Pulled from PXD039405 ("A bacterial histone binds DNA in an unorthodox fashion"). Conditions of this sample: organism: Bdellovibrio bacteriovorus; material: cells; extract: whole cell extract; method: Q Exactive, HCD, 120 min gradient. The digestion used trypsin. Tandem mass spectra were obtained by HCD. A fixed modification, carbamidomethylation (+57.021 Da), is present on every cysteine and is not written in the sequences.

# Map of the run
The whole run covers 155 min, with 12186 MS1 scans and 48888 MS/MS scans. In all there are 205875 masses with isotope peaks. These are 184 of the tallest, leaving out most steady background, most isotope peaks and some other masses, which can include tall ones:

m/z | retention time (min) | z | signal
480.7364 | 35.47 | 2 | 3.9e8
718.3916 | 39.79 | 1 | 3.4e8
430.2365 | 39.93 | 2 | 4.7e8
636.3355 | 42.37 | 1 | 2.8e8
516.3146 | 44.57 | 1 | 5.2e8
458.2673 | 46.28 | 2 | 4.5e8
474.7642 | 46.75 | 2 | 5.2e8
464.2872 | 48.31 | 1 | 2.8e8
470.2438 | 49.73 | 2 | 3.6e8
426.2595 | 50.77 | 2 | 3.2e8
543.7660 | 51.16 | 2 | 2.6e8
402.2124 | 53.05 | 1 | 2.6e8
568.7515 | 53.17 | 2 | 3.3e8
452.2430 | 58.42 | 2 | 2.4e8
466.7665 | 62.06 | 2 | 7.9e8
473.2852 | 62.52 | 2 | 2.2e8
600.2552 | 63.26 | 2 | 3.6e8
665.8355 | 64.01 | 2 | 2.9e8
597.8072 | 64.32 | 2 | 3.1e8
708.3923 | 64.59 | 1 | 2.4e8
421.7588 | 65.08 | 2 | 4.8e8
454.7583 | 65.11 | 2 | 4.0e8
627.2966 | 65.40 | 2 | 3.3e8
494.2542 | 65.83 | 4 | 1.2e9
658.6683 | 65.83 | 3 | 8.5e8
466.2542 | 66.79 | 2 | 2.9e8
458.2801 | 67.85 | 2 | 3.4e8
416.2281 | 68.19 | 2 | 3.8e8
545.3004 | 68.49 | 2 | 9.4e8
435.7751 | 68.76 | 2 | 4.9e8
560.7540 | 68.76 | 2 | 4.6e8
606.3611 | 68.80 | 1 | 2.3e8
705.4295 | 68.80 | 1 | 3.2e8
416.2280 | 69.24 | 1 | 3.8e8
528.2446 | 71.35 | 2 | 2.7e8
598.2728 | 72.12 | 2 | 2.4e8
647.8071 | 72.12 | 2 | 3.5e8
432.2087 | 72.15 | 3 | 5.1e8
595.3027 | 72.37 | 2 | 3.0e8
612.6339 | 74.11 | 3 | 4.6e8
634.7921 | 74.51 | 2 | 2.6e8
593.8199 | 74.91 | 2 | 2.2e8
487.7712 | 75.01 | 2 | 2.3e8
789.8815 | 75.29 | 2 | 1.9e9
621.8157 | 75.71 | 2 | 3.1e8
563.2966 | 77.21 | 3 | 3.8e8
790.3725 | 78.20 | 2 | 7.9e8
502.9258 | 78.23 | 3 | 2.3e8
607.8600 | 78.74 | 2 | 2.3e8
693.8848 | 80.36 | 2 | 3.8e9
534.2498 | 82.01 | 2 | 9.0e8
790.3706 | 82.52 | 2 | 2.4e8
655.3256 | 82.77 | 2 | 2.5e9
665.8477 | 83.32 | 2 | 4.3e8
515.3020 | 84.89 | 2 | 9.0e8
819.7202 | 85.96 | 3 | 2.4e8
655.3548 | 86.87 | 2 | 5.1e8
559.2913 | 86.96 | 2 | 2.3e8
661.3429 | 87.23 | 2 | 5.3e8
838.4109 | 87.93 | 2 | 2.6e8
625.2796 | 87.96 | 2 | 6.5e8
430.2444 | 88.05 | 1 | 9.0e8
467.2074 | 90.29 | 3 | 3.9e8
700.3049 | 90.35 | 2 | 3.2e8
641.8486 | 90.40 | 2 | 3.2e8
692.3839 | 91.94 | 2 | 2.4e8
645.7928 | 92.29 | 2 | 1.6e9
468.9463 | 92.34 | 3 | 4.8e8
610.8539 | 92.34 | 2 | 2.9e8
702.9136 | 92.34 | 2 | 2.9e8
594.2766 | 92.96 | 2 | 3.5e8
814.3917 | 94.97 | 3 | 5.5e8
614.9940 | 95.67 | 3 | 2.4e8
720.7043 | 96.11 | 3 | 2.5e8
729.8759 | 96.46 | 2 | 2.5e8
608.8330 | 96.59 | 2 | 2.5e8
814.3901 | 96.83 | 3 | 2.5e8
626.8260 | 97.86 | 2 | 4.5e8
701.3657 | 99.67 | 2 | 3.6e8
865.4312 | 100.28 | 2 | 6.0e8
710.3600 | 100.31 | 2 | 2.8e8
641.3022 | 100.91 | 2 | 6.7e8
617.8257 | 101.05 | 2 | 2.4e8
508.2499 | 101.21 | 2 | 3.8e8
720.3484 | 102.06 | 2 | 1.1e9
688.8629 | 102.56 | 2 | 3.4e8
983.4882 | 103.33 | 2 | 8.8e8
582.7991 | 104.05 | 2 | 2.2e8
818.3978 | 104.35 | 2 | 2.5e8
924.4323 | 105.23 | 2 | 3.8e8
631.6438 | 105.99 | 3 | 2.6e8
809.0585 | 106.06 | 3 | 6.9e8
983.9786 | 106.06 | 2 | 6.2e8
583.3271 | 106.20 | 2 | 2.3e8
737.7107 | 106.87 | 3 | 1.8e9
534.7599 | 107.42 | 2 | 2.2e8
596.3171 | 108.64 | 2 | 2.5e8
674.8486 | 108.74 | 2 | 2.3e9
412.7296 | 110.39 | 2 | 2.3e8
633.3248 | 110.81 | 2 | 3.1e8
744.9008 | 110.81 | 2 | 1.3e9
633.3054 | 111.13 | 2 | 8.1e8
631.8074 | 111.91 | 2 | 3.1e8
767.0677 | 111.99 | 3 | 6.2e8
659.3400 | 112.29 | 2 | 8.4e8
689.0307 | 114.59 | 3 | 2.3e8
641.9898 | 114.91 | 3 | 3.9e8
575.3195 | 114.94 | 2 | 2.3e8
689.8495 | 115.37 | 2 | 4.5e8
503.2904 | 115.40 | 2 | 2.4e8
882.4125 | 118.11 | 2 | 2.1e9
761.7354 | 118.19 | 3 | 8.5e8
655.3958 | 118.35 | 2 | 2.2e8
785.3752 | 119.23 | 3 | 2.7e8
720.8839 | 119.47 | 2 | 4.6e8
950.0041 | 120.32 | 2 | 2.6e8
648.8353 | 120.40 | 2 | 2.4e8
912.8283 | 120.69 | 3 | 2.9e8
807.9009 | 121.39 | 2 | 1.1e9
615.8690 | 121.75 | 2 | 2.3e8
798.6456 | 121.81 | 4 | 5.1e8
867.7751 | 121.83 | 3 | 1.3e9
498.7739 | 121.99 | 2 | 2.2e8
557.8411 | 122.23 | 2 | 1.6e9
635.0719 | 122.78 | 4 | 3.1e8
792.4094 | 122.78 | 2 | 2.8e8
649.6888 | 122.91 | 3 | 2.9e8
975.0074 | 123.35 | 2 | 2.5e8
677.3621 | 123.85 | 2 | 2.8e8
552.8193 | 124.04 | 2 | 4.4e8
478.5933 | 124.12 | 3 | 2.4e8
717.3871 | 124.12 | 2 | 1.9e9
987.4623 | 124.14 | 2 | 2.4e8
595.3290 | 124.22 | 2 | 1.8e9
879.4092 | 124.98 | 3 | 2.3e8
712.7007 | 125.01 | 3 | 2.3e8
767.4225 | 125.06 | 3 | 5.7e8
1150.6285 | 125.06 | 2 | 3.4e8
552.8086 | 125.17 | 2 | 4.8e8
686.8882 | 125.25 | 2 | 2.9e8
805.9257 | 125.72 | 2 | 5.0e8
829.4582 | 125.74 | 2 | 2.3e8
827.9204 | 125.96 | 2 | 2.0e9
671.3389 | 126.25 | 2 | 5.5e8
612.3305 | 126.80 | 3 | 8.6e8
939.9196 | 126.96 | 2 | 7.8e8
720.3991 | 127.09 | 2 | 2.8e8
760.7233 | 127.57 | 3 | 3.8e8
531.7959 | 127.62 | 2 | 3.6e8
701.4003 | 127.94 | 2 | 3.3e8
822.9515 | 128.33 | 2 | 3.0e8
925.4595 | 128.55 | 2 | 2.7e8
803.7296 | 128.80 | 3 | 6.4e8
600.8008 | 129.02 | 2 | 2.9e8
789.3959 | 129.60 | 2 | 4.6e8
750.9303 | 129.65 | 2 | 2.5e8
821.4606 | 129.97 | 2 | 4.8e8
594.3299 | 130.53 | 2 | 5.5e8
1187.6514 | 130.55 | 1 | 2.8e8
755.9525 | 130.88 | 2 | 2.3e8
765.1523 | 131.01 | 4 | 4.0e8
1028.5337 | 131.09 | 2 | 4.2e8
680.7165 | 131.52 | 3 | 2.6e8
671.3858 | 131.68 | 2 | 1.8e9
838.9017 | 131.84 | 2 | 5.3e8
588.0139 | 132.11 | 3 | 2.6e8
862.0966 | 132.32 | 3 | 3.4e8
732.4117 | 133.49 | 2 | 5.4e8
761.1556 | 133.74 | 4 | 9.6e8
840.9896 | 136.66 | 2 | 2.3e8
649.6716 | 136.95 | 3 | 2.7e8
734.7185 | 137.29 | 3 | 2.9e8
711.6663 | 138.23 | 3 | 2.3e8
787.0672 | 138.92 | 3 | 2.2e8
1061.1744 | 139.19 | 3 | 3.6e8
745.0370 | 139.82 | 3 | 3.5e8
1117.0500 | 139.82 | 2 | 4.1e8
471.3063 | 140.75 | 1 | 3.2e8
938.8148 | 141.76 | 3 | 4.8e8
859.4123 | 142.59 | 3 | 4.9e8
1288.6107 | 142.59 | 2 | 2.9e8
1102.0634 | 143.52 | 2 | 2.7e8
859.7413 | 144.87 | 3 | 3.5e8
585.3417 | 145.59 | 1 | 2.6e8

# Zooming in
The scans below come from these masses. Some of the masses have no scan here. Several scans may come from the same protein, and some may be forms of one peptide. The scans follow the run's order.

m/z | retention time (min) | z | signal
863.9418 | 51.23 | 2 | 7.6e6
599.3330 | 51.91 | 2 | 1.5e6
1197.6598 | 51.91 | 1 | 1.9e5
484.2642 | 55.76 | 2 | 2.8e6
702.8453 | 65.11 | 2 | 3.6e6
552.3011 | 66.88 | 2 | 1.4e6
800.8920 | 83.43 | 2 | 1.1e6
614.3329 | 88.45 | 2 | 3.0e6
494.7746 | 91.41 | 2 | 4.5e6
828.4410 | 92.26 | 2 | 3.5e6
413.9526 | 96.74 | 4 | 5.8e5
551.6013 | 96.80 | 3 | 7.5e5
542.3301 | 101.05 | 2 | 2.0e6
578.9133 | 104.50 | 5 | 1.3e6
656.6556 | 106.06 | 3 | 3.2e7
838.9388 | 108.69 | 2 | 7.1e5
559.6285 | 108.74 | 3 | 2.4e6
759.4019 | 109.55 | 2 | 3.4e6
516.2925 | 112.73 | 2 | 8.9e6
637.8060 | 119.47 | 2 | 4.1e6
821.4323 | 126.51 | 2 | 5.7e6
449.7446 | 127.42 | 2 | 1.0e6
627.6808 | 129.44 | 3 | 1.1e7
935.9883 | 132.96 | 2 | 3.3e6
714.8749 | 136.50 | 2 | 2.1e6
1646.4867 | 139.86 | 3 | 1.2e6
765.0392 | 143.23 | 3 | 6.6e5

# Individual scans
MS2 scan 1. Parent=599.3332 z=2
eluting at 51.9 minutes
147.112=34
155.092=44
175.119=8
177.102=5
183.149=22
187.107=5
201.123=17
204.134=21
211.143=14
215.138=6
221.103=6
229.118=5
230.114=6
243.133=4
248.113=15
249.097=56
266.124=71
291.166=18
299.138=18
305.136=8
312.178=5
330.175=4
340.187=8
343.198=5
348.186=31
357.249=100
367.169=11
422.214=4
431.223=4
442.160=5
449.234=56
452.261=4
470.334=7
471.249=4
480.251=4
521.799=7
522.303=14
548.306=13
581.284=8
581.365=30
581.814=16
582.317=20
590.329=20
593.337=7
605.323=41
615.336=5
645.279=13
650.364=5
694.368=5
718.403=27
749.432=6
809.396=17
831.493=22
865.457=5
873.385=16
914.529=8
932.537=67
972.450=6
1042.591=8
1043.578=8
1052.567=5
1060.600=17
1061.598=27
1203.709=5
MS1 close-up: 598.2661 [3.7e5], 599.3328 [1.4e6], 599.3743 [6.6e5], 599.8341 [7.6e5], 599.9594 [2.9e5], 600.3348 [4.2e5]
Assigned peaks: 147.112 = y1 +K; 204.134 = y2 +G; 291.166 = y3 +S; 348.186 = y4 +G; 449.234 = y5 +T; 548.306 = y6 +V; 605.323 = y7 +G; 718.403 = y8 +L; 831.493 = y9 +L; 932.537 = y10 +T; 1060.600 = y11 +Q; 266.124 = b2 +HQ; 367.169 = b3 +T; 480.251 = b4 +L; 593.337 = b5 +L; 650.364 = b6 +G; 749.432 = b7 +V; 187.107 = y2-NH3; 330.175 = y4-H2O; 431.223 = y5-H2O; 914.529 = y10-H2O; 1042.591 = y11-H2O; 1043.578 = y11-NH3; 521.799 = y11-H2O^2; 248.113 = b2-H2O; 249.097 = b2-NH3; 452.261 = a4; 590.329 = precursor-H2O^2; 201.123 = int(VT); 215.138 = int(TL); 230.114 = int(QT); 343.198 = int(QTL)
Peptide matches:
  HQTLLGVTGSGK (confidence 99%)
Protein: UvrABC system protein B (uvrB, Q6MKS1)

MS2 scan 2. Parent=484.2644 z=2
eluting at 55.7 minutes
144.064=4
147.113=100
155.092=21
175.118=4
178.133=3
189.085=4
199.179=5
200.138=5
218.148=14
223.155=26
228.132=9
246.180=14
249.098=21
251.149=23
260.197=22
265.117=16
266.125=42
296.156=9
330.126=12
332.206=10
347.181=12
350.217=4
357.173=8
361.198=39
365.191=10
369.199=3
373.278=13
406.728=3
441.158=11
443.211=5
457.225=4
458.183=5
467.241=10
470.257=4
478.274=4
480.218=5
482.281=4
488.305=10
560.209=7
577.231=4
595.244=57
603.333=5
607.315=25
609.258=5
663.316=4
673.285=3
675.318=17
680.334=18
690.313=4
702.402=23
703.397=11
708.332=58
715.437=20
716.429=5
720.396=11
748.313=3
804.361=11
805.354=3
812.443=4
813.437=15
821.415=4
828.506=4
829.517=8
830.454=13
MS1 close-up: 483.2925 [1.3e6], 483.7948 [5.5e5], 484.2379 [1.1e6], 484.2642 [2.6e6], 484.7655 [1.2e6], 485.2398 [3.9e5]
Assigned peaks: 147.113 = y1 +K; 260.197 = y2 +L; 373.278 = y3 +L; 488.305 = y4 +D; 603.333 = y5 +D; 702.402 = y6 +V; 830.454 = y7 +Q; 266.125 = b2 +HQ; 365.191 = b3 +V; 480.218 = b4 +D; 595.244 = b5 +D; 708.332 = b6 +L; 821.415 = b7 +L; 812.443 = y7-H2O; 813.437 = y7-NH3; 406.728 = y7-H2O^2; 249.098 = b2-NH3; 347.181 = b3-H2O; 577.231 = b5-H2O; 690.313 = b6-H2O; 680.334 = a6; 200.138 = int(QV-CO); 228.132 = int(QV); 330.126 = int(VDD); 443.211 = int(VDDL); 457.225 = int(DDLL)
Peptide matches:
  HQVDDLLK (confidence 99%)
Protein: UvrABC system protein B (uvrB, Q6MKS1)
Apparently also in the isolation window: HLVQELVK (2+), giving 246.180 = y2; 251.149 = b2; 350.217 = b3; 478.274 = b4; 607.315 = b5; 715.437 = y6

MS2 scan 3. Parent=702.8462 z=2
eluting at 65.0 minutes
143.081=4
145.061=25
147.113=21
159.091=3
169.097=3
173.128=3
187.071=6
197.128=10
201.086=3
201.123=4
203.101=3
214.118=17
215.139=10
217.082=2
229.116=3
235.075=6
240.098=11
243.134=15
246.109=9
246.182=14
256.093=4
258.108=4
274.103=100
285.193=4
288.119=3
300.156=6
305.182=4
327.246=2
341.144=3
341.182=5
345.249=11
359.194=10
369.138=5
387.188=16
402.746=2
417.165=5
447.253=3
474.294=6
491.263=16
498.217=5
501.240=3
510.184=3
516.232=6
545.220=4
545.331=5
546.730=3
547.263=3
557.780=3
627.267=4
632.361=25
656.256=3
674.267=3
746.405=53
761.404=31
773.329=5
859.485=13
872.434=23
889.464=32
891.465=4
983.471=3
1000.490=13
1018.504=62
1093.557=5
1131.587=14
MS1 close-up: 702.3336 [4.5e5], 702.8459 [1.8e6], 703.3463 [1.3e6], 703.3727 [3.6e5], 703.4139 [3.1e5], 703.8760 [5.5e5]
Assigned peaks: 147.113 = y1 +K; 246.182 = y2 +V; 345.249 = y3 +V; 474.294 = y4 +E; 545.331 = y5 +A; 632.361 = y6 +S; 761.404 = y7 +E; 889.464 = y8 +Q; 1018.504 = y9 +E; 1131.587 = y10 +I; 145.061 = b2 +SG; 274.103 = b3 +E; 387.188 = b4 +I; 516.232 = b5 +E; 773.329 = b7 +QE; 872.434 = y8-NH3; 1000.490 = y9-H2O; 501.240 = y9-NH3^2; 557.780 = y10-NH3^2; 256.093 = b3-H2O; 498.217 = b5-H2O; 627.267 = b6-NH3; 246.109 = a3; 359.194 = a4; 187.071 = int(GE); 201.086 = int(AE); 201.123 = int(EV-CO); 215.139 = int(EI-CO); 217.082 = int(ES); 229.116 = int(EV); 240.098 = int(EQ-H2O); 243.134 = int(EI); 258.108 = int(EQ); 288.119 = int(ESA); 300.156 = int(GEI)
Peptide matches:
  SGEIEQESAEVVK (confidence 99%)
Protein: UvrABC system protein B (uvrB, Q6MKS1)

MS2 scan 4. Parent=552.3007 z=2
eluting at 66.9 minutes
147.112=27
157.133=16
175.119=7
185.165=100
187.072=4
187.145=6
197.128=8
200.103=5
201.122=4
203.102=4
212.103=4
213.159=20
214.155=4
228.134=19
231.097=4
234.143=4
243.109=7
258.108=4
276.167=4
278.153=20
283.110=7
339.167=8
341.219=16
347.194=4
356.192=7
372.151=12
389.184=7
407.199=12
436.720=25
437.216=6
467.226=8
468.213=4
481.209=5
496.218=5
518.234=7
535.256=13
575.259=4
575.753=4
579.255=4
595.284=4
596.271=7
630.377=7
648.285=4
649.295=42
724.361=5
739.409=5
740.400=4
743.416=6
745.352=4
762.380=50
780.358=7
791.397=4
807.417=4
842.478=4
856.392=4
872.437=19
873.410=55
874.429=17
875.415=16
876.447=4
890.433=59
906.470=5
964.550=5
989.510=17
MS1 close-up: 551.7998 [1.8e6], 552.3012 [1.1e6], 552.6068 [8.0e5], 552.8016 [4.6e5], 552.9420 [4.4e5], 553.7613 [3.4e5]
Assigned peaks: 147.112 = y1 +K; 278.153 = y2 +M; 407.199 = y3 +E; 535.256 = y4 +Q; 649.295 = y5 +N; 762.380 = y6 +L; 890.433 = y7 +Q; 989.510 = y8 +V; 213.159 = b2 +LV; 341.219 = b3 +Q; 389.184 = y3-H2O; 518.234 = y4-NH3; 745.352 = y6-NH3; 872.437 = y7-H2O; 873.410 = y7-NH3; 436.720 = y7-H2O^2; 437.216 = y7-NH3^2; 185.165 = a2; 228.134 = int(VQ); 243.109 = int(NQ); 258.108 = int(QE); 356.192 = int(QLN); 372.151 = int(NQE)
Peptide matches:
  LVQLNQEMK as its M+1 isotope (confidence 99%)
Protein: UvrABC system protein B (uvrB, Q6MKS1)

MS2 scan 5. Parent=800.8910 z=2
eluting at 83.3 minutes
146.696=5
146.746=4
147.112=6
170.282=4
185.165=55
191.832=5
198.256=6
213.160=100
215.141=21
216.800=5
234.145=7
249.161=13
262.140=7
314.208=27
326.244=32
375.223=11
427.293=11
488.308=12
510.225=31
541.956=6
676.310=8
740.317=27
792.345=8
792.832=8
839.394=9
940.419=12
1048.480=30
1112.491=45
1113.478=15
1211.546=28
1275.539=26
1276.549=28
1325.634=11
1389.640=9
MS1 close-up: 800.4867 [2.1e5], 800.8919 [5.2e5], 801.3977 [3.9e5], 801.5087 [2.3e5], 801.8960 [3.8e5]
Assigned peaks: 147.112 = y1 +K; 510.225 = y4 +SM[+15.9949]E; 740.317 = y6 +TE; 839.394 = y7 +V; 940.419 = y8 +T; 1112.491 = y10 +GD; 1275.539 = y11 +Y; 213.160 = b2 +VI; 326.244 = b3 +L; 1325.634 = b12; 1048.480 = y10-CH4SO; 1211.546 = y11-CH4SO; 185.165 = a2; 1276.549 = y11 13C
Peptide matches:
  VILYGDTVTESM[+15.9949]EK (confidence 99%)
Protein: UvrABC system protein B (uvrB, Q6MKS1)

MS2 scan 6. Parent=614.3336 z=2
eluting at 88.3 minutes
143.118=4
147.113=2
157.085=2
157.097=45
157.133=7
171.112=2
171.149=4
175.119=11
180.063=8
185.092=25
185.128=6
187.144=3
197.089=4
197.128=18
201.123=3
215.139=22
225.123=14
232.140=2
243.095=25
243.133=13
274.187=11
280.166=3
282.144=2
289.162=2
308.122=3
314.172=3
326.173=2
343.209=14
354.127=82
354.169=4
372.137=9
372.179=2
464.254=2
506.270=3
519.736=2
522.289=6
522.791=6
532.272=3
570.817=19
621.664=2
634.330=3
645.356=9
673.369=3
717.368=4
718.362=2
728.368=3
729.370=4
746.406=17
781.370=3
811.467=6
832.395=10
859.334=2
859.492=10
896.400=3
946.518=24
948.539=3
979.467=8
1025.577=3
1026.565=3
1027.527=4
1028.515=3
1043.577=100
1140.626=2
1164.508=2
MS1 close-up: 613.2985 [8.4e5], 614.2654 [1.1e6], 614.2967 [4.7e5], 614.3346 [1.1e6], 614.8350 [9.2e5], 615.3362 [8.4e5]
Assigned peaks: 175.119 = y1 +R; 274.187 = y2 +V; 532.272 = y4 +EE; 645.356 = y5 +L; 746.406 = y6 +T; 859.492 = y7 +L; 946.518 = y8 +S; 1043.577 = y9 +P; 522.289 = y9^2; 1140.626 = y10 +P; 570.817 = y10^2; 185.092 = b2 +SP; 282.144 = b3 +P; 729.370 = y6-NH3; 464.254 = b5-H2O; 157.097 = a2; 187.144 = int(LT-CO); 197.128 = int(LT-H2O); 201.123 = int(SL); 215.139 = int(LT); 225.123 = int(LE-H2O); 243.133 = int(LE); 372.179 = int(LEE); 522.791 = y9^2 13C
Peptide matches:
  SPPSLTLEEVR (confidence 99%)
Protein: Predicted permease YjgP/YjgQ family (Bd2471, Q6MKD0)

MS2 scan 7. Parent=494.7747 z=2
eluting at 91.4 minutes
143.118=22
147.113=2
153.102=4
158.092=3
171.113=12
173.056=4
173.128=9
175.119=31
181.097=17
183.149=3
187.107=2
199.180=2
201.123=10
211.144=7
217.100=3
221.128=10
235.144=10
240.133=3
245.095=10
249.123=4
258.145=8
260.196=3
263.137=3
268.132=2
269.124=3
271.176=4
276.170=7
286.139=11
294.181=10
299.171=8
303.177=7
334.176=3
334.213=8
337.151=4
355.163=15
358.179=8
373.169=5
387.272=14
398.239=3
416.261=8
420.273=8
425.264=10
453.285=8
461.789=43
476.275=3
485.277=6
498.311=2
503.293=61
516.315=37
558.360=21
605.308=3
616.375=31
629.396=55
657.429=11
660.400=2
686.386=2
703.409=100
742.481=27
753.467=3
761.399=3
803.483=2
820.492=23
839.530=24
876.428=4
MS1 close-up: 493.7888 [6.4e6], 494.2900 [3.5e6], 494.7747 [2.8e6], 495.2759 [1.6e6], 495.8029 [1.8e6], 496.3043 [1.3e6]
Assigned peaks: 175.119 = y1 +R; 303.177 = y2 +Q; 416.261 = y3 +I; 503.293 = y4 +S; 616.375 = y5 +I; 703.409 = y6 +S; 173.056 = b2 +DG; 286.139 = b3 +L; 373.169 = b4 +S; 158.092 = y1-NH3; 686.386 = y6-NH3; 268.132 = b3-H2O; 355.163 = b4-H2O; 258.145 = a3
Peptide matches:
  DGLSISIQR (confidence 99%)
Protein: Putative esterase/lipase (Bd0737, Q6MPV3)
Apparently also in the isolation window: M[+15.9949]PLIEVIR (2+), giving 245.095 = b2; 358.179 = b3; 387.272 = y3; 516.315 = y4; 629.396 = y5; 742.481 = y6; 839.530 = y7

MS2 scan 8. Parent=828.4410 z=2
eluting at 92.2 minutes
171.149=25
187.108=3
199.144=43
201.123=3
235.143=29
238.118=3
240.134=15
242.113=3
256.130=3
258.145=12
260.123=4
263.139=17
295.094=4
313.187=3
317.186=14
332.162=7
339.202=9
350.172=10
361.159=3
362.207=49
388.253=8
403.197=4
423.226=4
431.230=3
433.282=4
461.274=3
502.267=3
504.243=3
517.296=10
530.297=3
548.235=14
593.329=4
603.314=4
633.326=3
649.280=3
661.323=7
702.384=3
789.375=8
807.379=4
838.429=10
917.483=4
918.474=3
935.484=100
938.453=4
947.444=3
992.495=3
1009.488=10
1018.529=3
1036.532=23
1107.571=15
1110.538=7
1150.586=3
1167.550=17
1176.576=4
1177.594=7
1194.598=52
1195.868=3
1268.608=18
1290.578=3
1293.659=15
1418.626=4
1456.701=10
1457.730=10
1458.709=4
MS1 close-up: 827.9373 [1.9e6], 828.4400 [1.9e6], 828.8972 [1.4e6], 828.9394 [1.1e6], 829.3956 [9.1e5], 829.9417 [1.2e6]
Assigned peaks: 388.253 = y3 +LQK; 517.296 = y4 +E; 838.429 = y7 +GTY; 935.484 = y8 +P; 1036.532 = y9 +T; 1107.571 = y10 +A; 1194.598 = y11 +S; 1293.659 = y12 +V; 199.144 = b2 +VV; 362.207 = b3 +Y; 461.274 = b4 +V; 258.145 = y2-NH3; 917.483 = y8-H2O; 1018.529 = y9-H2O; 1176.576 = y11-H2O; 530.297 = b5-H2O; 702.384 = b7-H2O; 171.149 = a2; 433.282 = a4; 187.108 = int(VS); 235.143 = int(VY-CO); 238.118 = int(TPG-H2O); 242.113 = int(SAT-H2O); 256.130 = int(TPG); 260.123 = int(SAT); 263.139 = int(VY); 332.162 = int(YVS-H2O); 350.172 = int(YVS); 548.235 = int(PGTYE)
Peptide matches:
  VVYVSATPGTYELQK as its M+1 isotope (confidence 99%)
Protein: UvrABC system protein B (uvrB, Q6MKS1)

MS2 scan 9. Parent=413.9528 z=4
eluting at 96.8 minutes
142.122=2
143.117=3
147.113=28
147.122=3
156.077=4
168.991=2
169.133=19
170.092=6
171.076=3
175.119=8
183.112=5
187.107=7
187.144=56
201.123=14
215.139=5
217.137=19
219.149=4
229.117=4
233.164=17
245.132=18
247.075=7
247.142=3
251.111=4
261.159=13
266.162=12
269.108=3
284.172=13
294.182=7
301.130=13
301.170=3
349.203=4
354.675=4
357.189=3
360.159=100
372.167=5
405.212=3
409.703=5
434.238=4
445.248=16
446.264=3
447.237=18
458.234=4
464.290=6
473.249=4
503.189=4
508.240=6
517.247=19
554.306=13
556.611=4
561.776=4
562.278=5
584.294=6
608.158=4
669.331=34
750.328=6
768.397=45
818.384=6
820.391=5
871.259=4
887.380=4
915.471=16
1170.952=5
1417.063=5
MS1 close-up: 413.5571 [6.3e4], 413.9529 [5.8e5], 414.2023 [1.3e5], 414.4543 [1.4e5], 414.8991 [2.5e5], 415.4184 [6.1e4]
Assigned peaks: 147.113 = y1 +K; 284.172 = y2 +H; 447.237 = y3 +Y; 584.294 = y4 +H; 409.703 = y6^2 +SF; 517.247 = y9^2 +GGT; 245.132 = b2 +LM; 360.159 = b3 +D; 473.249 = b4 +L; 266.162 = y2-H2O; 508.240 = y9-H2O^2; 217.137 = a2; 445.248 = a4; 372.167 = int(SFH)
Peptide matches:
  LMDLFGGTSFHYHK (confidence 99%)
Protein: Putative esterase/lipase (Bd0737, Q6MPV3)
Apparently also in the isolation window: TILFVDEIHR (3+), giving 175.119 = y1; 215.139 = b2; 554.306 = y4; 669.331 = y5; 768.397 = y6; 915.471 = y7

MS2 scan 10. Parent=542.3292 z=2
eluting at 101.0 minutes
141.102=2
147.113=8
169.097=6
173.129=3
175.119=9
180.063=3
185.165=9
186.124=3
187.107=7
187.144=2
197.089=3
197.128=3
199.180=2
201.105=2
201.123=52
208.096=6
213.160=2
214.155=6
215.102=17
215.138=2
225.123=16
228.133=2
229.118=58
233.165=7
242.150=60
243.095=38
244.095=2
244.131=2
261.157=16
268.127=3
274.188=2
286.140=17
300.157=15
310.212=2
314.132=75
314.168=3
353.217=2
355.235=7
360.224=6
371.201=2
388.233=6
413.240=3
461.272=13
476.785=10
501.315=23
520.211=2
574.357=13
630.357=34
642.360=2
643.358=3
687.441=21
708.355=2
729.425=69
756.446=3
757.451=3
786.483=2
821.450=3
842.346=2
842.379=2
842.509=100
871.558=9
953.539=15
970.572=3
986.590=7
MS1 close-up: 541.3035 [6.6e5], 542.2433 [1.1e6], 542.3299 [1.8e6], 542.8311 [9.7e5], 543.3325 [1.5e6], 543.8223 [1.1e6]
Assigned peaks: 175.119 = y1 +R; 274.188 = y2 +V; 388.233 = y3 +N; 501.315 = y4 +L; 630.357 = y5 +E; 729.425 = y6 +V; 842.509 = y7 +I; 970.572 = y8 +Q; 242.150 = b2 +LQ; 355.235 = b3 +I; 371.201 = y3-NH3; 953.539 = y8-NH3; 476.785 = y8-H2O^2; 225.123 = b2-NH3; 214.155 = a2; 185.165 = int(IV-CO); 201.123 = int(VE-CO); 213.160 = int(IV); 228.133 = int(LN); 229.118 = int(VE)
Peptide matches:
  LQIVELNVR (confidence 99%)
Protein: UvrABC system protein B (uvrB, Q6MKS1)

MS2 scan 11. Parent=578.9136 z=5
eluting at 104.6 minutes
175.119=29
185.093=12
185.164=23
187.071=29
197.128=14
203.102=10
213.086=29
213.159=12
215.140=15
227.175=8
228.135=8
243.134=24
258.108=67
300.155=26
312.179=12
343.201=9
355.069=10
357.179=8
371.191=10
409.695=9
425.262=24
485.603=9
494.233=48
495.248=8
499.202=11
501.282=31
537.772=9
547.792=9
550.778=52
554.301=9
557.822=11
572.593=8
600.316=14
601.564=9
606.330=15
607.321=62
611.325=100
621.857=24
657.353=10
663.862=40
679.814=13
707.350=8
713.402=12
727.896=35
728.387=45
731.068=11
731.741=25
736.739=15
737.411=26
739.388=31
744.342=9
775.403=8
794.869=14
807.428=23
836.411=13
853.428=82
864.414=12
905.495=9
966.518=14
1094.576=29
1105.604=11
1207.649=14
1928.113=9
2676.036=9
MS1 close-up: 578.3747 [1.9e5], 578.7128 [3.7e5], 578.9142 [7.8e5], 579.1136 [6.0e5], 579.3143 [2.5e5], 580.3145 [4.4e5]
Assigned peaks: 175.119 = y1 +R; 312.179 = y2 +H; 425.262 = y3 +I; 554.301 = y4 +E; 611.325 = y5 +G; 739.388 = y6 +Q; 853.428 = y7 +N; 966.518 = y8 +L; 1094.576 = y9 +Q; 547.792 = y9^2; 1207.649 = y10 +L; 736.739 = y19^3; 807.428 = y21^3 +PD; 258.108 = b3 +AGE; 371.191 = b4 +I; 836.411 = y7-NH3; 300.155 = int(GEI)
Peptide matches:
  AGEIVPDPTRPGHEILLQLNQGEIHR as its M+1 isotope (confidence 99%)
Protein: Predicted permease YjgP/YjgQ family (Bd2471, Q6MKD0)

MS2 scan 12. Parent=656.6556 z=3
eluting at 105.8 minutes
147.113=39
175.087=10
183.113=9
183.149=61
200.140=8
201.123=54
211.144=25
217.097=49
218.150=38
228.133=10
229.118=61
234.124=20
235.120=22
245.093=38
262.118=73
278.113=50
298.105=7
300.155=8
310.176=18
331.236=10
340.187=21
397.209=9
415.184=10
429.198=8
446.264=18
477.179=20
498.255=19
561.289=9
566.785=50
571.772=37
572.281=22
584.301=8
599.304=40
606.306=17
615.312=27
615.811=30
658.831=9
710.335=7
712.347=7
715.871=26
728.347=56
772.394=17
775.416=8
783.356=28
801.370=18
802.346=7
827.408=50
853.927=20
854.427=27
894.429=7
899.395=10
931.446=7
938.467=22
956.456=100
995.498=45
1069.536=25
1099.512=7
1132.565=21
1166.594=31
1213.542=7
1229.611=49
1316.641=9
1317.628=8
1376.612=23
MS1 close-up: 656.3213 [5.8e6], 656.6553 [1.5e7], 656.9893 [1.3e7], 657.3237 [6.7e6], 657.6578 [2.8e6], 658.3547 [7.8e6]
Assigned peaks: 147.113 = y1 +K; 218.150 = y2 +A; 331.236 = y3 +I; 446.264 = y4 +D; 561.289 = y5 +D; 775.416 = y7 +TI; 938.467 = y8 +Y; 995.498 = y9 +G; 498.255 = y9^2; 1132.565 = y10 +H; 566.785 = y10^2; 1229.611 = y11 +P; 615.312 = y11^2; 1316.641 = y12 +S; 658.831 = y12^2; 772.394 = y14^2 +NL; 853.927 = y15^2 +Y; 262.118 = b2 +FN; 200.140 = y2-H2O; 201.123 = y2-NH3; 606.306 = y11-H2O^2; 245.093 = b2-NH3; 234.124 = a2; 300.155 = int(DIA); 415.184 = int(DDIA); 615.811 = y11^2 13C; 854.427 = y15^2 13C
Peptide matches:
  FNYNLSPHGYTIDDIAK (confidence 99%)
Protein: Putative esterase/lipase (Bd0737, Q6MPV3)

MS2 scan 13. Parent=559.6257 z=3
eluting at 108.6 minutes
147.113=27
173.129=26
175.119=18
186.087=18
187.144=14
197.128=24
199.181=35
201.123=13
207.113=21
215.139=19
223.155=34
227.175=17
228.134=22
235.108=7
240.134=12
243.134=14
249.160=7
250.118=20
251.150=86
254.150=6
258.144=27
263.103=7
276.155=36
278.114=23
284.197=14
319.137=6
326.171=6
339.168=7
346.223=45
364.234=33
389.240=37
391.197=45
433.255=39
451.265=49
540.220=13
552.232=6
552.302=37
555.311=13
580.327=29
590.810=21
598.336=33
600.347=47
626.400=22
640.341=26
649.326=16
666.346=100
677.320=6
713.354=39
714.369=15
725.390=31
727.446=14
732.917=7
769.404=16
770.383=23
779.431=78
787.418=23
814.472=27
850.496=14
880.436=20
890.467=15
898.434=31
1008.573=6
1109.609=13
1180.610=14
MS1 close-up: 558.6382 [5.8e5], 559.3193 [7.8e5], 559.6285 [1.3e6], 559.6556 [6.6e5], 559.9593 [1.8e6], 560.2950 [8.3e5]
Assigned peaks: 147.113 = y1 +K; 276.155 = y2 +E; 389.240 = y3 +L; 552.302 = y4 +Y; 666.346 = y5 +N; 779.431 = y6 +I; 251.150 = b2 +HL; 364.234 = b3 +L; 451.265 = b4 +S; 598.336 = b5 +F; 713.354 = b6 +D; 770.383 = b7 +G; 898.434 = b8 +Q; 258.144 = y2-H2O; 649.326 = y5-NH3; 890.467 = y7-NH3; 346.223 = b3-H2O; 433.255 = b4-H2O; 580.327 = b5-H2O; 880.436 = b8-H2O; 223.155 = a2; 173.129 = int(LS-CO); 186.087 = int(GQ); 199.181 = int(LL-CO); 201.123 = int(LS); 207.113 = int(SF-CO); 215.139 = int(LE-CO); 227.175 = int(LL); 228.134 = int(IN); 235.108 = int(SF); 243.134 = int(LE); 250.118 = int(NY-CO); 263.103 = int(FD); 278.114 = int(NY); 391.197 = int(INY)
Peptide matches:
  HLLSFDGQINYLEK (confidence 99%)
Protein: Putative esterase/lipase (Bd0737, Q6MPV3)

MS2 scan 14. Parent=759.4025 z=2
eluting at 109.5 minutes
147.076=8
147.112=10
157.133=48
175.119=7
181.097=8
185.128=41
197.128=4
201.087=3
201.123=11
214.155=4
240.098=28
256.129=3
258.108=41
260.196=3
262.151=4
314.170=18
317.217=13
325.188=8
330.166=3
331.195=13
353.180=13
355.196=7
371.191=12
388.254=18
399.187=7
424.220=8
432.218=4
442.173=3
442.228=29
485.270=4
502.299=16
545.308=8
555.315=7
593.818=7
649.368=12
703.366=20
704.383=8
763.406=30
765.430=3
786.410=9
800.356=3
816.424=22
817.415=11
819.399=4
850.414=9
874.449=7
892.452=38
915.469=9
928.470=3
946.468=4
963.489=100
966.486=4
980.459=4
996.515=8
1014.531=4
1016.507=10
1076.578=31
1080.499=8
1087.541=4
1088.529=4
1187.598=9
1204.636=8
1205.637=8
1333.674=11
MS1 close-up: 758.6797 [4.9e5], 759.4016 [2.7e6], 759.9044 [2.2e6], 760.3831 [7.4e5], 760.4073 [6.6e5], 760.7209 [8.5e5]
Assigned peaks: 147.112 = y1 +K; 260.196 = y2 +L; 317.217 = y3 +G; 388.254 = y4 +A; 502.299 = y5 +N; 649.368 = y6 +F; 763.406 = y7 +N; 892.452 = y8 +E; 963.489 = y9 +A; 1076.578 = y10 +I; 1204.636 = y11 +Q; 1333.674 = y12 +E; 185.128 = b2 +AI; 314.170 = b3 +E; 442.228 = b4 +Q; 555.315 = b5 +I; 1016.507 = b9; 485.270 = y5-NH3; 874.449 = y8-H2O; 946.468 = y9-NH3; 1187.598 = y11-NH3; 593.818 = y11-H2O^2; 424.220 = b4-H2O; 157.133 = a2; 201.087 = int(AE); 240.098 = int(EQ-H2O); 258.108 = int(EQ); 353.180 = int(IEQ-H2O); 371.191 = int(IEQ); 1205.637 = y11 13C
Peptide matches:
  AIEQIAENFNAGLK (confidence 99%)
Protein: UvrABC system protein B (uvrB, Q6MKS1)

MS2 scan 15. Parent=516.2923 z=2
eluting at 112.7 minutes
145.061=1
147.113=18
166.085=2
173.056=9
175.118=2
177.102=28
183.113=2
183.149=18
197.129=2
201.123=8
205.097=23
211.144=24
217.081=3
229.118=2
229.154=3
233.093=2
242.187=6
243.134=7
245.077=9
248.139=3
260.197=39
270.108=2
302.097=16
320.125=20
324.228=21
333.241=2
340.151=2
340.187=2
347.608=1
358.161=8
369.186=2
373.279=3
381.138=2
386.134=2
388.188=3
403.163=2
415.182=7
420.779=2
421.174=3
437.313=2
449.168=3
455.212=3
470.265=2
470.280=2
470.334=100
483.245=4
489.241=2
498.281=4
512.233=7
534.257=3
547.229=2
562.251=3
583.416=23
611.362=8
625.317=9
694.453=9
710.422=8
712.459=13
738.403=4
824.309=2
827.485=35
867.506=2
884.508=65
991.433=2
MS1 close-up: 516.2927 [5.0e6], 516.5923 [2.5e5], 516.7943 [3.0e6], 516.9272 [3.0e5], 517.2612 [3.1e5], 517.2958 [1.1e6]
Assigned peaks: 147.113 = y1 +K; 260.197 = y2 +L; 373.279 = y3 +I; 470.334 = y4 +P; 583.416 = y5 +L; 712.459 = y6 +E; 827.485 = y7 +D; 884.508 = y8 +G; 205.097 = b2 +FG; 320.125 = b3 +D; 449.168 = b4 +E; 562.251 = b5 +L; 242.187 = y2-H2O; 694.453 = y6-H2O; 177.102 = a2; 421.174 = a4; 534.257 = a5; 145.061 = int(GD-CO); 173.056 = int(GD); 183.149 = int(LP-CO); 211.144 = int(LP); 217.081 = int(DE-CO); 243.134 = int(EL); 245.077 = int(DE); 302.097 = int(GDE); 324.228 = int(LPI); 340.151 = int(DEL-H2O); 340.187 = int(ELP); 358.161 = int(DEL); 415.182 = int(GDEL); 437.313 = int(LPIL); 455.212 = int(DELP)
Peptide matches:
  FGDELPILK (confidence 99%)
Protein: Putative esterase/lipase (Bd0737, Q6MPV3)

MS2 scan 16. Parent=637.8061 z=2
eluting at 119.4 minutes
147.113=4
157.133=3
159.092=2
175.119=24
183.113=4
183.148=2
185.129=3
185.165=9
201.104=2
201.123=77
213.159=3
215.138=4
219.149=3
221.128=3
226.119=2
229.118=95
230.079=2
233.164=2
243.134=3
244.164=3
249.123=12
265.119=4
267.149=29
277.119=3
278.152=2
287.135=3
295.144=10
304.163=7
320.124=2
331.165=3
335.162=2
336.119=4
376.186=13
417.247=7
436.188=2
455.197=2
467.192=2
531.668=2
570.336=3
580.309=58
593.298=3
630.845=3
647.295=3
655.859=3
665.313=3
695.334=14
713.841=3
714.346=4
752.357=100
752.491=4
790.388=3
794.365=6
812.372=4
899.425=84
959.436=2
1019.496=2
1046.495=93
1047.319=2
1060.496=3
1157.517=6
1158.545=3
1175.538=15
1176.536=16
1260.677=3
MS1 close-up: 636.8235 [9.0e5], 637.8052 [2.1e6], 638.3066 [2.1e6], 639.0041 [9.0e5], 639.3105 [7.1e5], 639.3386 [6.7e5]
Assigned peaks: 175.119 = y1 +R; 304.163 = y2 +E; 417.247 = y3 +I; 580.309 = y4 +Y; 695.334 = y5 +D; 752.357 = y6 +G; 899.425 = y7 +F; 1046.495 = y8 +F; 1175.538 = y9 +E; 229.118 = b2 +VE; 376.186 = b3 +F; 287.135 = y2-NH3; 1157.517 = y9-H2O; 201.123 = a2; 215.138 = int(IE-CO); 243.134 = int(IE); 249.123 = int(EF-CO); 267.149 = int(FF-CO); 277.119 = int(EF); 295.144 = int(FF); 320.124 = int(FGD); 336.119 = int(GDY); 467.192 = int(FFGD); 1176.536 = y9 13C
Peptide matches:
  VEFFGDYIER (confidence 99%)
Protein: UvrABC system protein B (uvrB, Q6MKS1)

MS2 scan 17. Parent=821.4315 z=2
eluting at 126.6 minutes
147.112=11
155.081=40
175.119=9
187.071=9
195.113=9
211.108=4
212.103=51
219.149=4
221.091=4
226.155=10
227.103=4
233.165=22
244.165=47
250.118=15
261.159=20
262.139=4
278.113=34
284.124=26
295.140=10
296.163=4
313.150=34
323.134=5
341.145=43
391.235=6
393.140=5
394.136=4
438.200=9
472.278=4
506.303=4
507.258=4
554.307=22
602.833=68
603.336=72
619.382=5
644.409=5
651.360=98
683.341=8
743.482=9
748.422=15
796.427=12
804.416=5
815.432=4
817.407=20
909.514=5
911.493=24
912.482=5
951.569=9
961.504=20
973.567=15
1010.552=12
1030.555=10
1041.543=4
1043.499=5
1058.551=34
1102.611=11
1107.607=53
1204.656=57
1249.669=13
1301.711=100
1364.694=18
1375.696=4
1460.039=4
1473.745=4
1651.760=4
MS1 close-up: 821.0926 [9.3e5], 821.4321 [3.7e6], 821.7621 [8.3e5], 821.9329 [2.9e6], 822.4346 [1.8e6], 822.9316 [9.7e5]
Assigned peaks: 147.112 = y1 +K; 244.165 = y2 +P; 391.235 = y3 +F; 683.341 = y5 +EY; 796.427 = y6 +L; 909.514 = y7 +L; 1010.552 = y8 +T; 1107.607 = y9 +P; 1204.656 = y10 +P; 602.833 = y10^2; 1301.711 = y11 +P; 651.360 = y11^2; 155.081 = b2 +GP; 212.103 = b3 +G; 341.145 = b4 +E; 438.200 = b5 +P; 226.155 = y2-H2O; 323.134 = b4-H2O; 313.150 = a4; 187.071 = int(GE); 195.113 = int(PP); 227.103 = int(EP); 284.124 = int(PGE); 296.163 = int(PPT); 619.382 = int(PPPTLL); 603.336 = y10^2 13C
Peptide matches:
  GPGEPPPTLLEYFPK (confidence 99%)
Protein: UvrABC system protein B (uvrB, Q6MKS1)

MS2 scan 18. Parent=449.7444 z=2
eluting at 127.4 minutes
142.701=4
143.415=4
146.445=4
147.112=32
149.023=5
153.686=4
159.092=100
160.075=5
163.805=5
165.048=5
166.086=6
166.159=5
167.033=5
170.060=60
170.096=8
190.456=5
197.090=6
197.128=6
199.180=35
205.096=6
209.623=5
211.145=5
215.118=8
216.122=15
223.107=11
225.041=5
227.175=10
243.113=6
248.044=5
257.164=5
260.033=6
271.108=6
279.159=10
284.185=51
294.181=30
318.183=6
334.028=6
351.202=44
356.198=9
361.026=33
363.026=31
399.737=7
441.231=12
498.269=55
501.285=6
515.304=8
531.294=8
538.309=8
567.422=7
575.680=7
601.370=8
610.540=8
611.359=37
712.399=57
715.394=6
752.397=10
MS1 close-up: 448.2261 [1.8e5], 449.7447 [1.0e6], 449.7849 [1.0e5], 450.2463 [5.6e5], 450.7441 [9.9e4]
Assigned peaks: 147.112 = y1 +K; 294.181 = y2 +F; 351.202 = y3 +G; 498.269 = y4 +F; 611.359 = y5 +L; 712.399 = y6 +T; 441.231 = precursor-NH3^2; 205.096 = int(FG); 318.183 = int(LFG); 159.092 = W immonium
Peptide matches:
  WTLFGFK (confidence 99%)
Protein: Putative esterase/lipase (Bd0737, Q6MPV3)

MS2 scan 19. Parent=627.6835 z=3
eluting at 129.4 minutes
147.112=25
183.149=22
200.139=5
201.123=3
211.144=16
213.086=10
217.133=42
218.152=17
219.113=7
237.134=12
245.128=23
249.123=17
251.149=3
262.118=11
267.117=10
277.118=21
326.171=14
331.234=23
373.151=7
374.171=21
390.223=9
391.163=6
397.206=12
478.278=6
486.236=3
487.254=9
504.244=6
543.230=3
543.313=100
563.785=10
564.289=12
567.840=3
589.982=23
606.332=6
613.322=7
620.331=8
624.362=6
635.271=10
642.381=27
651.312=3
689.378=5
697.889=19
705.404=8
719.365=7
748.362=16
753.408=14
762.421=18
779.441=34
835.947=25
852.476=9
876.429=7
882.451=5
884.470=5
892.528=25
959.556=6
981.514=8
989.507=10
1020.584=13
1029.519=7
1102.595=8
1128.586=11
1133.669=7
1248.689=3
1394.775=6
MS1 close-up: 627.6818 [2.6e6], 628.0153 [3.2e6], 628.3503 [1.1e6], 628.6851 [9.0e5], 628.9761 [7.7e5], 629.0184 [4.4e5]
Assigned peaks: 147.112 = y1 +K; 218.152 = y2 +A; 331.234 = y3 +L; 543.313 = y5 +PD; 642.381 = y6 +V; 779.441 = y7 +H; 390.223 = y7^2; 892.528 = y8 +I; 1020.584 = y9 +Q; 1133.669 = y10 +L; 624.362 = y11^2 +N; 1394.775 = y12 +F; 697.889 = y12^2; 762.421 = y13^2 +E; 835.947 = y14^2 +F; 884.470 = y15^2 +P; 589.982 = y15^3; 211.144 = b2 +LP; 487.254 = b4 +FE; 748.362 = b6 +FN; 989.507 = b8 +LQ; 1102.595 = b9 +I; 620.331 = b10^2 +H; 200.139 = y2-H2O; 201.123 = y2-NH3; 689.378 = y12-NH3^2; 753.408 = y13-H2O^2; 183.149 = a2; 213.086 = int(PD); 217.133 = int(PF-CO); 237.134 = int(HV); 245.128 = int(PF); 249.123 = int(FE-CO); 251.149 = int(IH); 262.118 = int(FN); 277.118 = int(FE); 326.171 = int(PDL); 373.151 = int(EFN-H2O); 374.171 = int(PFE); 391.163 = int(EFN); 397.206 = int(PDLA); 478.278 = int(QIHV); 504.244 = int(EFNL)
Peptide matches:
  LPFEFNLQIHVPDLAK (confidence 99%)
Protein: Putative esterase/lipase (Bd0737, Q6MPV3)

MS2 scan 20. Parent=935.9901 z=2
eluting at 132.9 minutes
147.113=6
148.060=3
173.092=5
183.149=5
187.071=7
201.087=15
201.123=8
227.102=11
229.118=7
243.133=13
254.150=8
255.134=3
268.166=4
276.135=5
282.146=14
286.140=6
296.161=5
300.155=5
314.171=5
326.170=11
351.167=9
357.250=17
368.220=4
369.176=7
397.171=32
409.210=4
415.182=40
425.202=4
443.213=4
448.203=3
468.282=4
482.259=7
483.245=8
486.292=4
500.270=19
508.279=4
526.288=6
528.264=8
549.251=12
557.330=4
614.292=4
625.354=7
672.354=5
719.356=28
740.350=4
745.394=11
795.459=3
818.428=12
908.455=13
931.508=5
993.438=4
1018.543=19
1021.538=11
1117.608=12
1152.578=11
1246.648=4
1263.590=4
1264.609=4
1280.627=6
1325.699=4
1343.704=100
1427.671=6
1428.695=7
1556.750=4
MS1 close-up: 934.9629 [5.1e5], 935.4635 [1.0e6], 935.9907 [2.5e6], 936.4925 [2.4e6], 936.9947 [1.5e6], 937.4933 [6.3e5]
Assigned peaks: 147.113 = y1 +K; 448.203 = y4 +DAD; 549.251 = y5 +T; 719.356 = y7 +GI; 818.428 = y8 +V; 931.508 = y9 +L; 1018.543 = y10 +S; 1117.608 = y11 +V; 1246.648 = y12 +E; 1343.704 = y13 +P; 672.354 = y13^2; 187.071 = b2 +EG; 300.155 = b3 +L; 415.182 = b4 +D; 528.264 = b5 +I; 1325.699 = y13-H2O; 282.146 = b3-H2O; 397.171 = b4-H2O; 500.270 = a5; 201.123 = int(SL); 227.102 = int(PE); 229.118 = int(LD); 286.140 = int(GLD); 326.170 = int(DIP); 526.288 = int(PEVSL); 625.354 = int(PEVSLV)
Peptide matches:
  EGLDIPEVSLVGITDADK (confidence 99%)
Protein: UvrABC system protein B (uvrB, Q6MKS1)

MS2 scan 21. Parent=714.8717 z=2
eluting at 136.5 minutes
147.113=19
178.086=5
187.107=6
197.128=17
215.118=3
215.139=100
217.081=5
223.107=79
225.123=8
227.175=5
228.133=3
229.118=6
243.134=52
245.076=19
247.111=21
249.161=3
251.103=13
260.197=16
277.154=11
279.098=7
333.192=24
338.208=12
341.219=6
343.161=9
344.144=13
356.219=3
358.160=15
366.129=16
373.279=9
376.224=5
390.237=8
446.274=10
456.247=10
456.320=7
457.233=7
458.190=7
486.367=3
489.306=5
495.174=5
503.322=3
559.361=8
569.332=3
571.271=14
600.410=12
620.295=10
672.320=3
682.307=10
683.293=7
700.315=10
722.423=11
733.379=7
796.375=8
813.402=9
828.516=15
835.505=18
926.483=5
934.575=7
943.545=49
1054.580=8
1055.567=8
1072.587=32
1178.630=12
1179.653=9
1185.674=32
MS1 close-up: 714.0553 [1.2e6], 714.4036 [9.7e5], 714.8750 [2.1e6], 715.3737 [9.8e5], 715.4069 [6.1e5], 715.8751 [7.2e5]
Assigned peaks: 147.113 = y1 +K; 333.192 = y2 +W; 446.274 = y3 +I; 559.361 = y4 +L; 722.423 = y5 +Y; 835.505 = y6 +L; 934.575 = y7 +V; 251.103 = b2 +SY; 366.129 = b3 +D; 495.174 = b4 +E; 223.107 = a2; 344.144 = int(DEV); 376.224 = int(VLY); 390.237 = int(LYL); 489.306 = int(VLYL); 503.322 = int(LYLI)
Peptide matches:
  SYDEVLYLIWK (confidence 99%)
Protein: ABC-type Fe3+-siderophores transport systems (fecB, Q6MKK3)

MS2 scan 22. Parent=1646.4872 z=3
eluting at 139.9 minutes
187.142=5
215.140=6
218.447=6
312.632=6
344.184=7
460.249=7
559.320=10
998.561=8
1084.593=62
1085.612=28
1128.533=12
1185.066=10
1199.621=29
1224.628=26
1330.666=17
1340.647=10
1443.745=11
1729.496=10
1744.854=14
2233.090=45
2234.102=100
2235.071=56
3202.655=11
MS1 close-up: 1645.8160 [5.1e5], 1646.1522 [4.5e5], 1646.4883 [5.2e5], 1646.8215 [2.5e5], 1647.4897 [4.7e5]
Assigned peaks: no assignments
Peptide matches: unassigned

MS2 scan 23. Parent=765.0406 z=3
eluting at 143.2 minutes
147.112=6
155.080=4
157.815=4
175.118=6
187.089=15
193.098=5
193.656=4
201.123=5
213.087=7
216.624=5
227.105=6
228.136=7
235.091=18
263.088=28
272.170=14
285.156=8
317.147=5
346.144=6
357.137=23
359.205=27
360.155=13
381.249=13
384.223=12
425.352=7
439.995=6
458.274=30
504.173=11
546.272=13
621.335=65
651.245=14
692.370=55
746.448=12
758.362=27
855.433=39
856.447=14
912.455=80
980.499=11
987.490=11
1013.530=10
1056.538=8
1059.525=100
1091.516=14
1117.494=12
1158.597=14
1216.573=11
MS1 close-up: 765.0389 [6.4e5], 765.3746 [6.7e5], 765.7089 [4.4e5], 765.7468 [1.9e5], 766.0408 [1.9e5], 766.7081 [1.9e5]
Assigned peaks: 175.118 = y1 +R; 272.170 = y2 +P; 359.205 = y3 +S; 458.274 = y4 +V; 621.335 = y5 +Y; 692.370 = y6 +A; 855.433 = y7 +Y; 912.455 = y8 +G; 1059.525 = y9 +F; 1158.597 = y10 +V; 263.088 = b2 +MM; 758.362 = b7; 1117.494 = b10-H2O; 1216.573 = b11-H2O; 235.091 = a2; 155.080 = int(GP); 201.123 = int(TV); 227.105 = int(PE)
Peptide matches:
  MMVGPEIFETVFGYAYVSPR (confidence 99%)
Protein: Putative esterase/lipase (Bd0737, Q6MPV3)

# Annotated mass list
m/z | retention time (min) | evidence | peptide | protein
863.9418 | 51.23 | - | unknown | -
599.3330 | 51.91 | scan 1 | HQTLLGVTGSGK | uvrB
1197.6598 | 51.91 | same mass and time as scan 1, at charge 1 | HQTLLGVTGSGK | uvrB
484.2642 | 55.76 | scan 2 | HQVDDLLK | uvrB
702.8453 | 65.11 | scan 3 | SGEIEQESAEVVK | uvrB
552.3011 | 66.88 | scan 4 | LVQLNQEMK as its M+1 isotope | uvrB
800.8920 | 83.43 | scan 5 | VILYGDTVTESM[+15.9949]EK | uvrB
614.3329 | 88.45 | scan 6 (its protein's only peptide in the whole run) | SPPSLTLEEVR | Predicted permease YjgP/YjgQ family (Q6MKD0) (rests on one peptide)
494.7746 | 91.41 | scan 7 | DGLSISIQR | Putative esterase/lipase (Q6MPV3)
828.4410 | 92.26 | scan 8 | VVYVSATPGTYELQK as its M+1 isotope | uvrB
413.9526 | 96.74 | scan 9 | LMDLFGGTSFHYHK | Putative esterase/lipase (Q6MPV3)
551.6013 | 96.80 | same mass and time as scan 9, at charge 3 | LMDLFGGTSFHYHK | Putative esterase/lipase (Q6MPV3)
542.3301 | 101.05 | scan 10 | LQIVELNVR | uvrB
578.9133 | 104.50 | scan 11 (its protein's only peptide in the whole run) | AGEIVPDPTRPGHEILLQLNQGEIHR as its M+1 isotope | Predicted permease YjgP/YjgQ family (Q6MKD0) (rests on one peptide)
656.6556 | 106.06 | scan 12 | FNYNLSPHGYTIDDIAK | Putative esterase/lipase (Q6MPV3)
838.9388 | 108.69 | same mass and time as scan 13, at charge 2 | HLLSFDGQINYLEK | Putative esterase/lipase (Q6MPV3)
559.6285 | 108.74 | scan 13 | HLLSFDGQINYLEK | Putative esterase/lipase (Q6MPV3)
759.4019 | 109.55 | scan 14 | AIEQIAENFNAGLK | uvrB
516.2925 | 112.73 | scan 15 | FGDELPILK | Putative esterase/lipase (Q6MPV3)
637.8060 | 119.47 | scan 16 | VEFFGDYIER | uvrB
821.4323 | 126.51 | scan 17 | GPGEPPPTLLEYFPK | uvrB
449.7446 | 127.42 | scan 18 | WTLFGFK | Putative esterase/lipase (Q6MPV3)
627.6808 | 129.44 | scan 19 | LPFEFNLQIHVPDLAK | Putative esterase/lipase (Q6MPV3)
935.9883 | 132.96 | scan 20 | EGLDIPEVSLVGITDADK | uvrB
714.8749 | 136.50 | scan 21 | SYDEVLYLIWK | fecB
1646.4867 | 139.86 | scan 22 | unknown | -
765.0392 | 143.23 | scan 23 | MMVGPEIFETVFGYAYVSPR | Putative esterase/lipase (Q6MPV3)

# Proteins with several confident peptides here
- Scans 1, 2, 3, 4, 5, 8, 10, 14, 16, 17 and 20: 11 peptides of UvrABC system protein B (uvrB, Q6MKS1). These scans cover residues 78-103, 272-281, 329-337, 375-389, 447-461, 488-495, 566-583, 608-621 and 720-741 of its 745 residues.
- Scans 6 and 11: 2 peptides of Predicted permease YjgP/YjgQ family (Bd2471, Q6MKD0). These scans cover residues 197-222 and 251-261 of its 367 residues.
- Scans 7, 9, 12, 13, 15, 18, 19 and 23: 8 peptides of Putative esterase/lipase (Bd0737, Q6MPV3). These scans cover residues 46-61, 81-89, 124-130, 254-262, 316-332, 398-417, 474-487 and 497-510 of its 600 residues.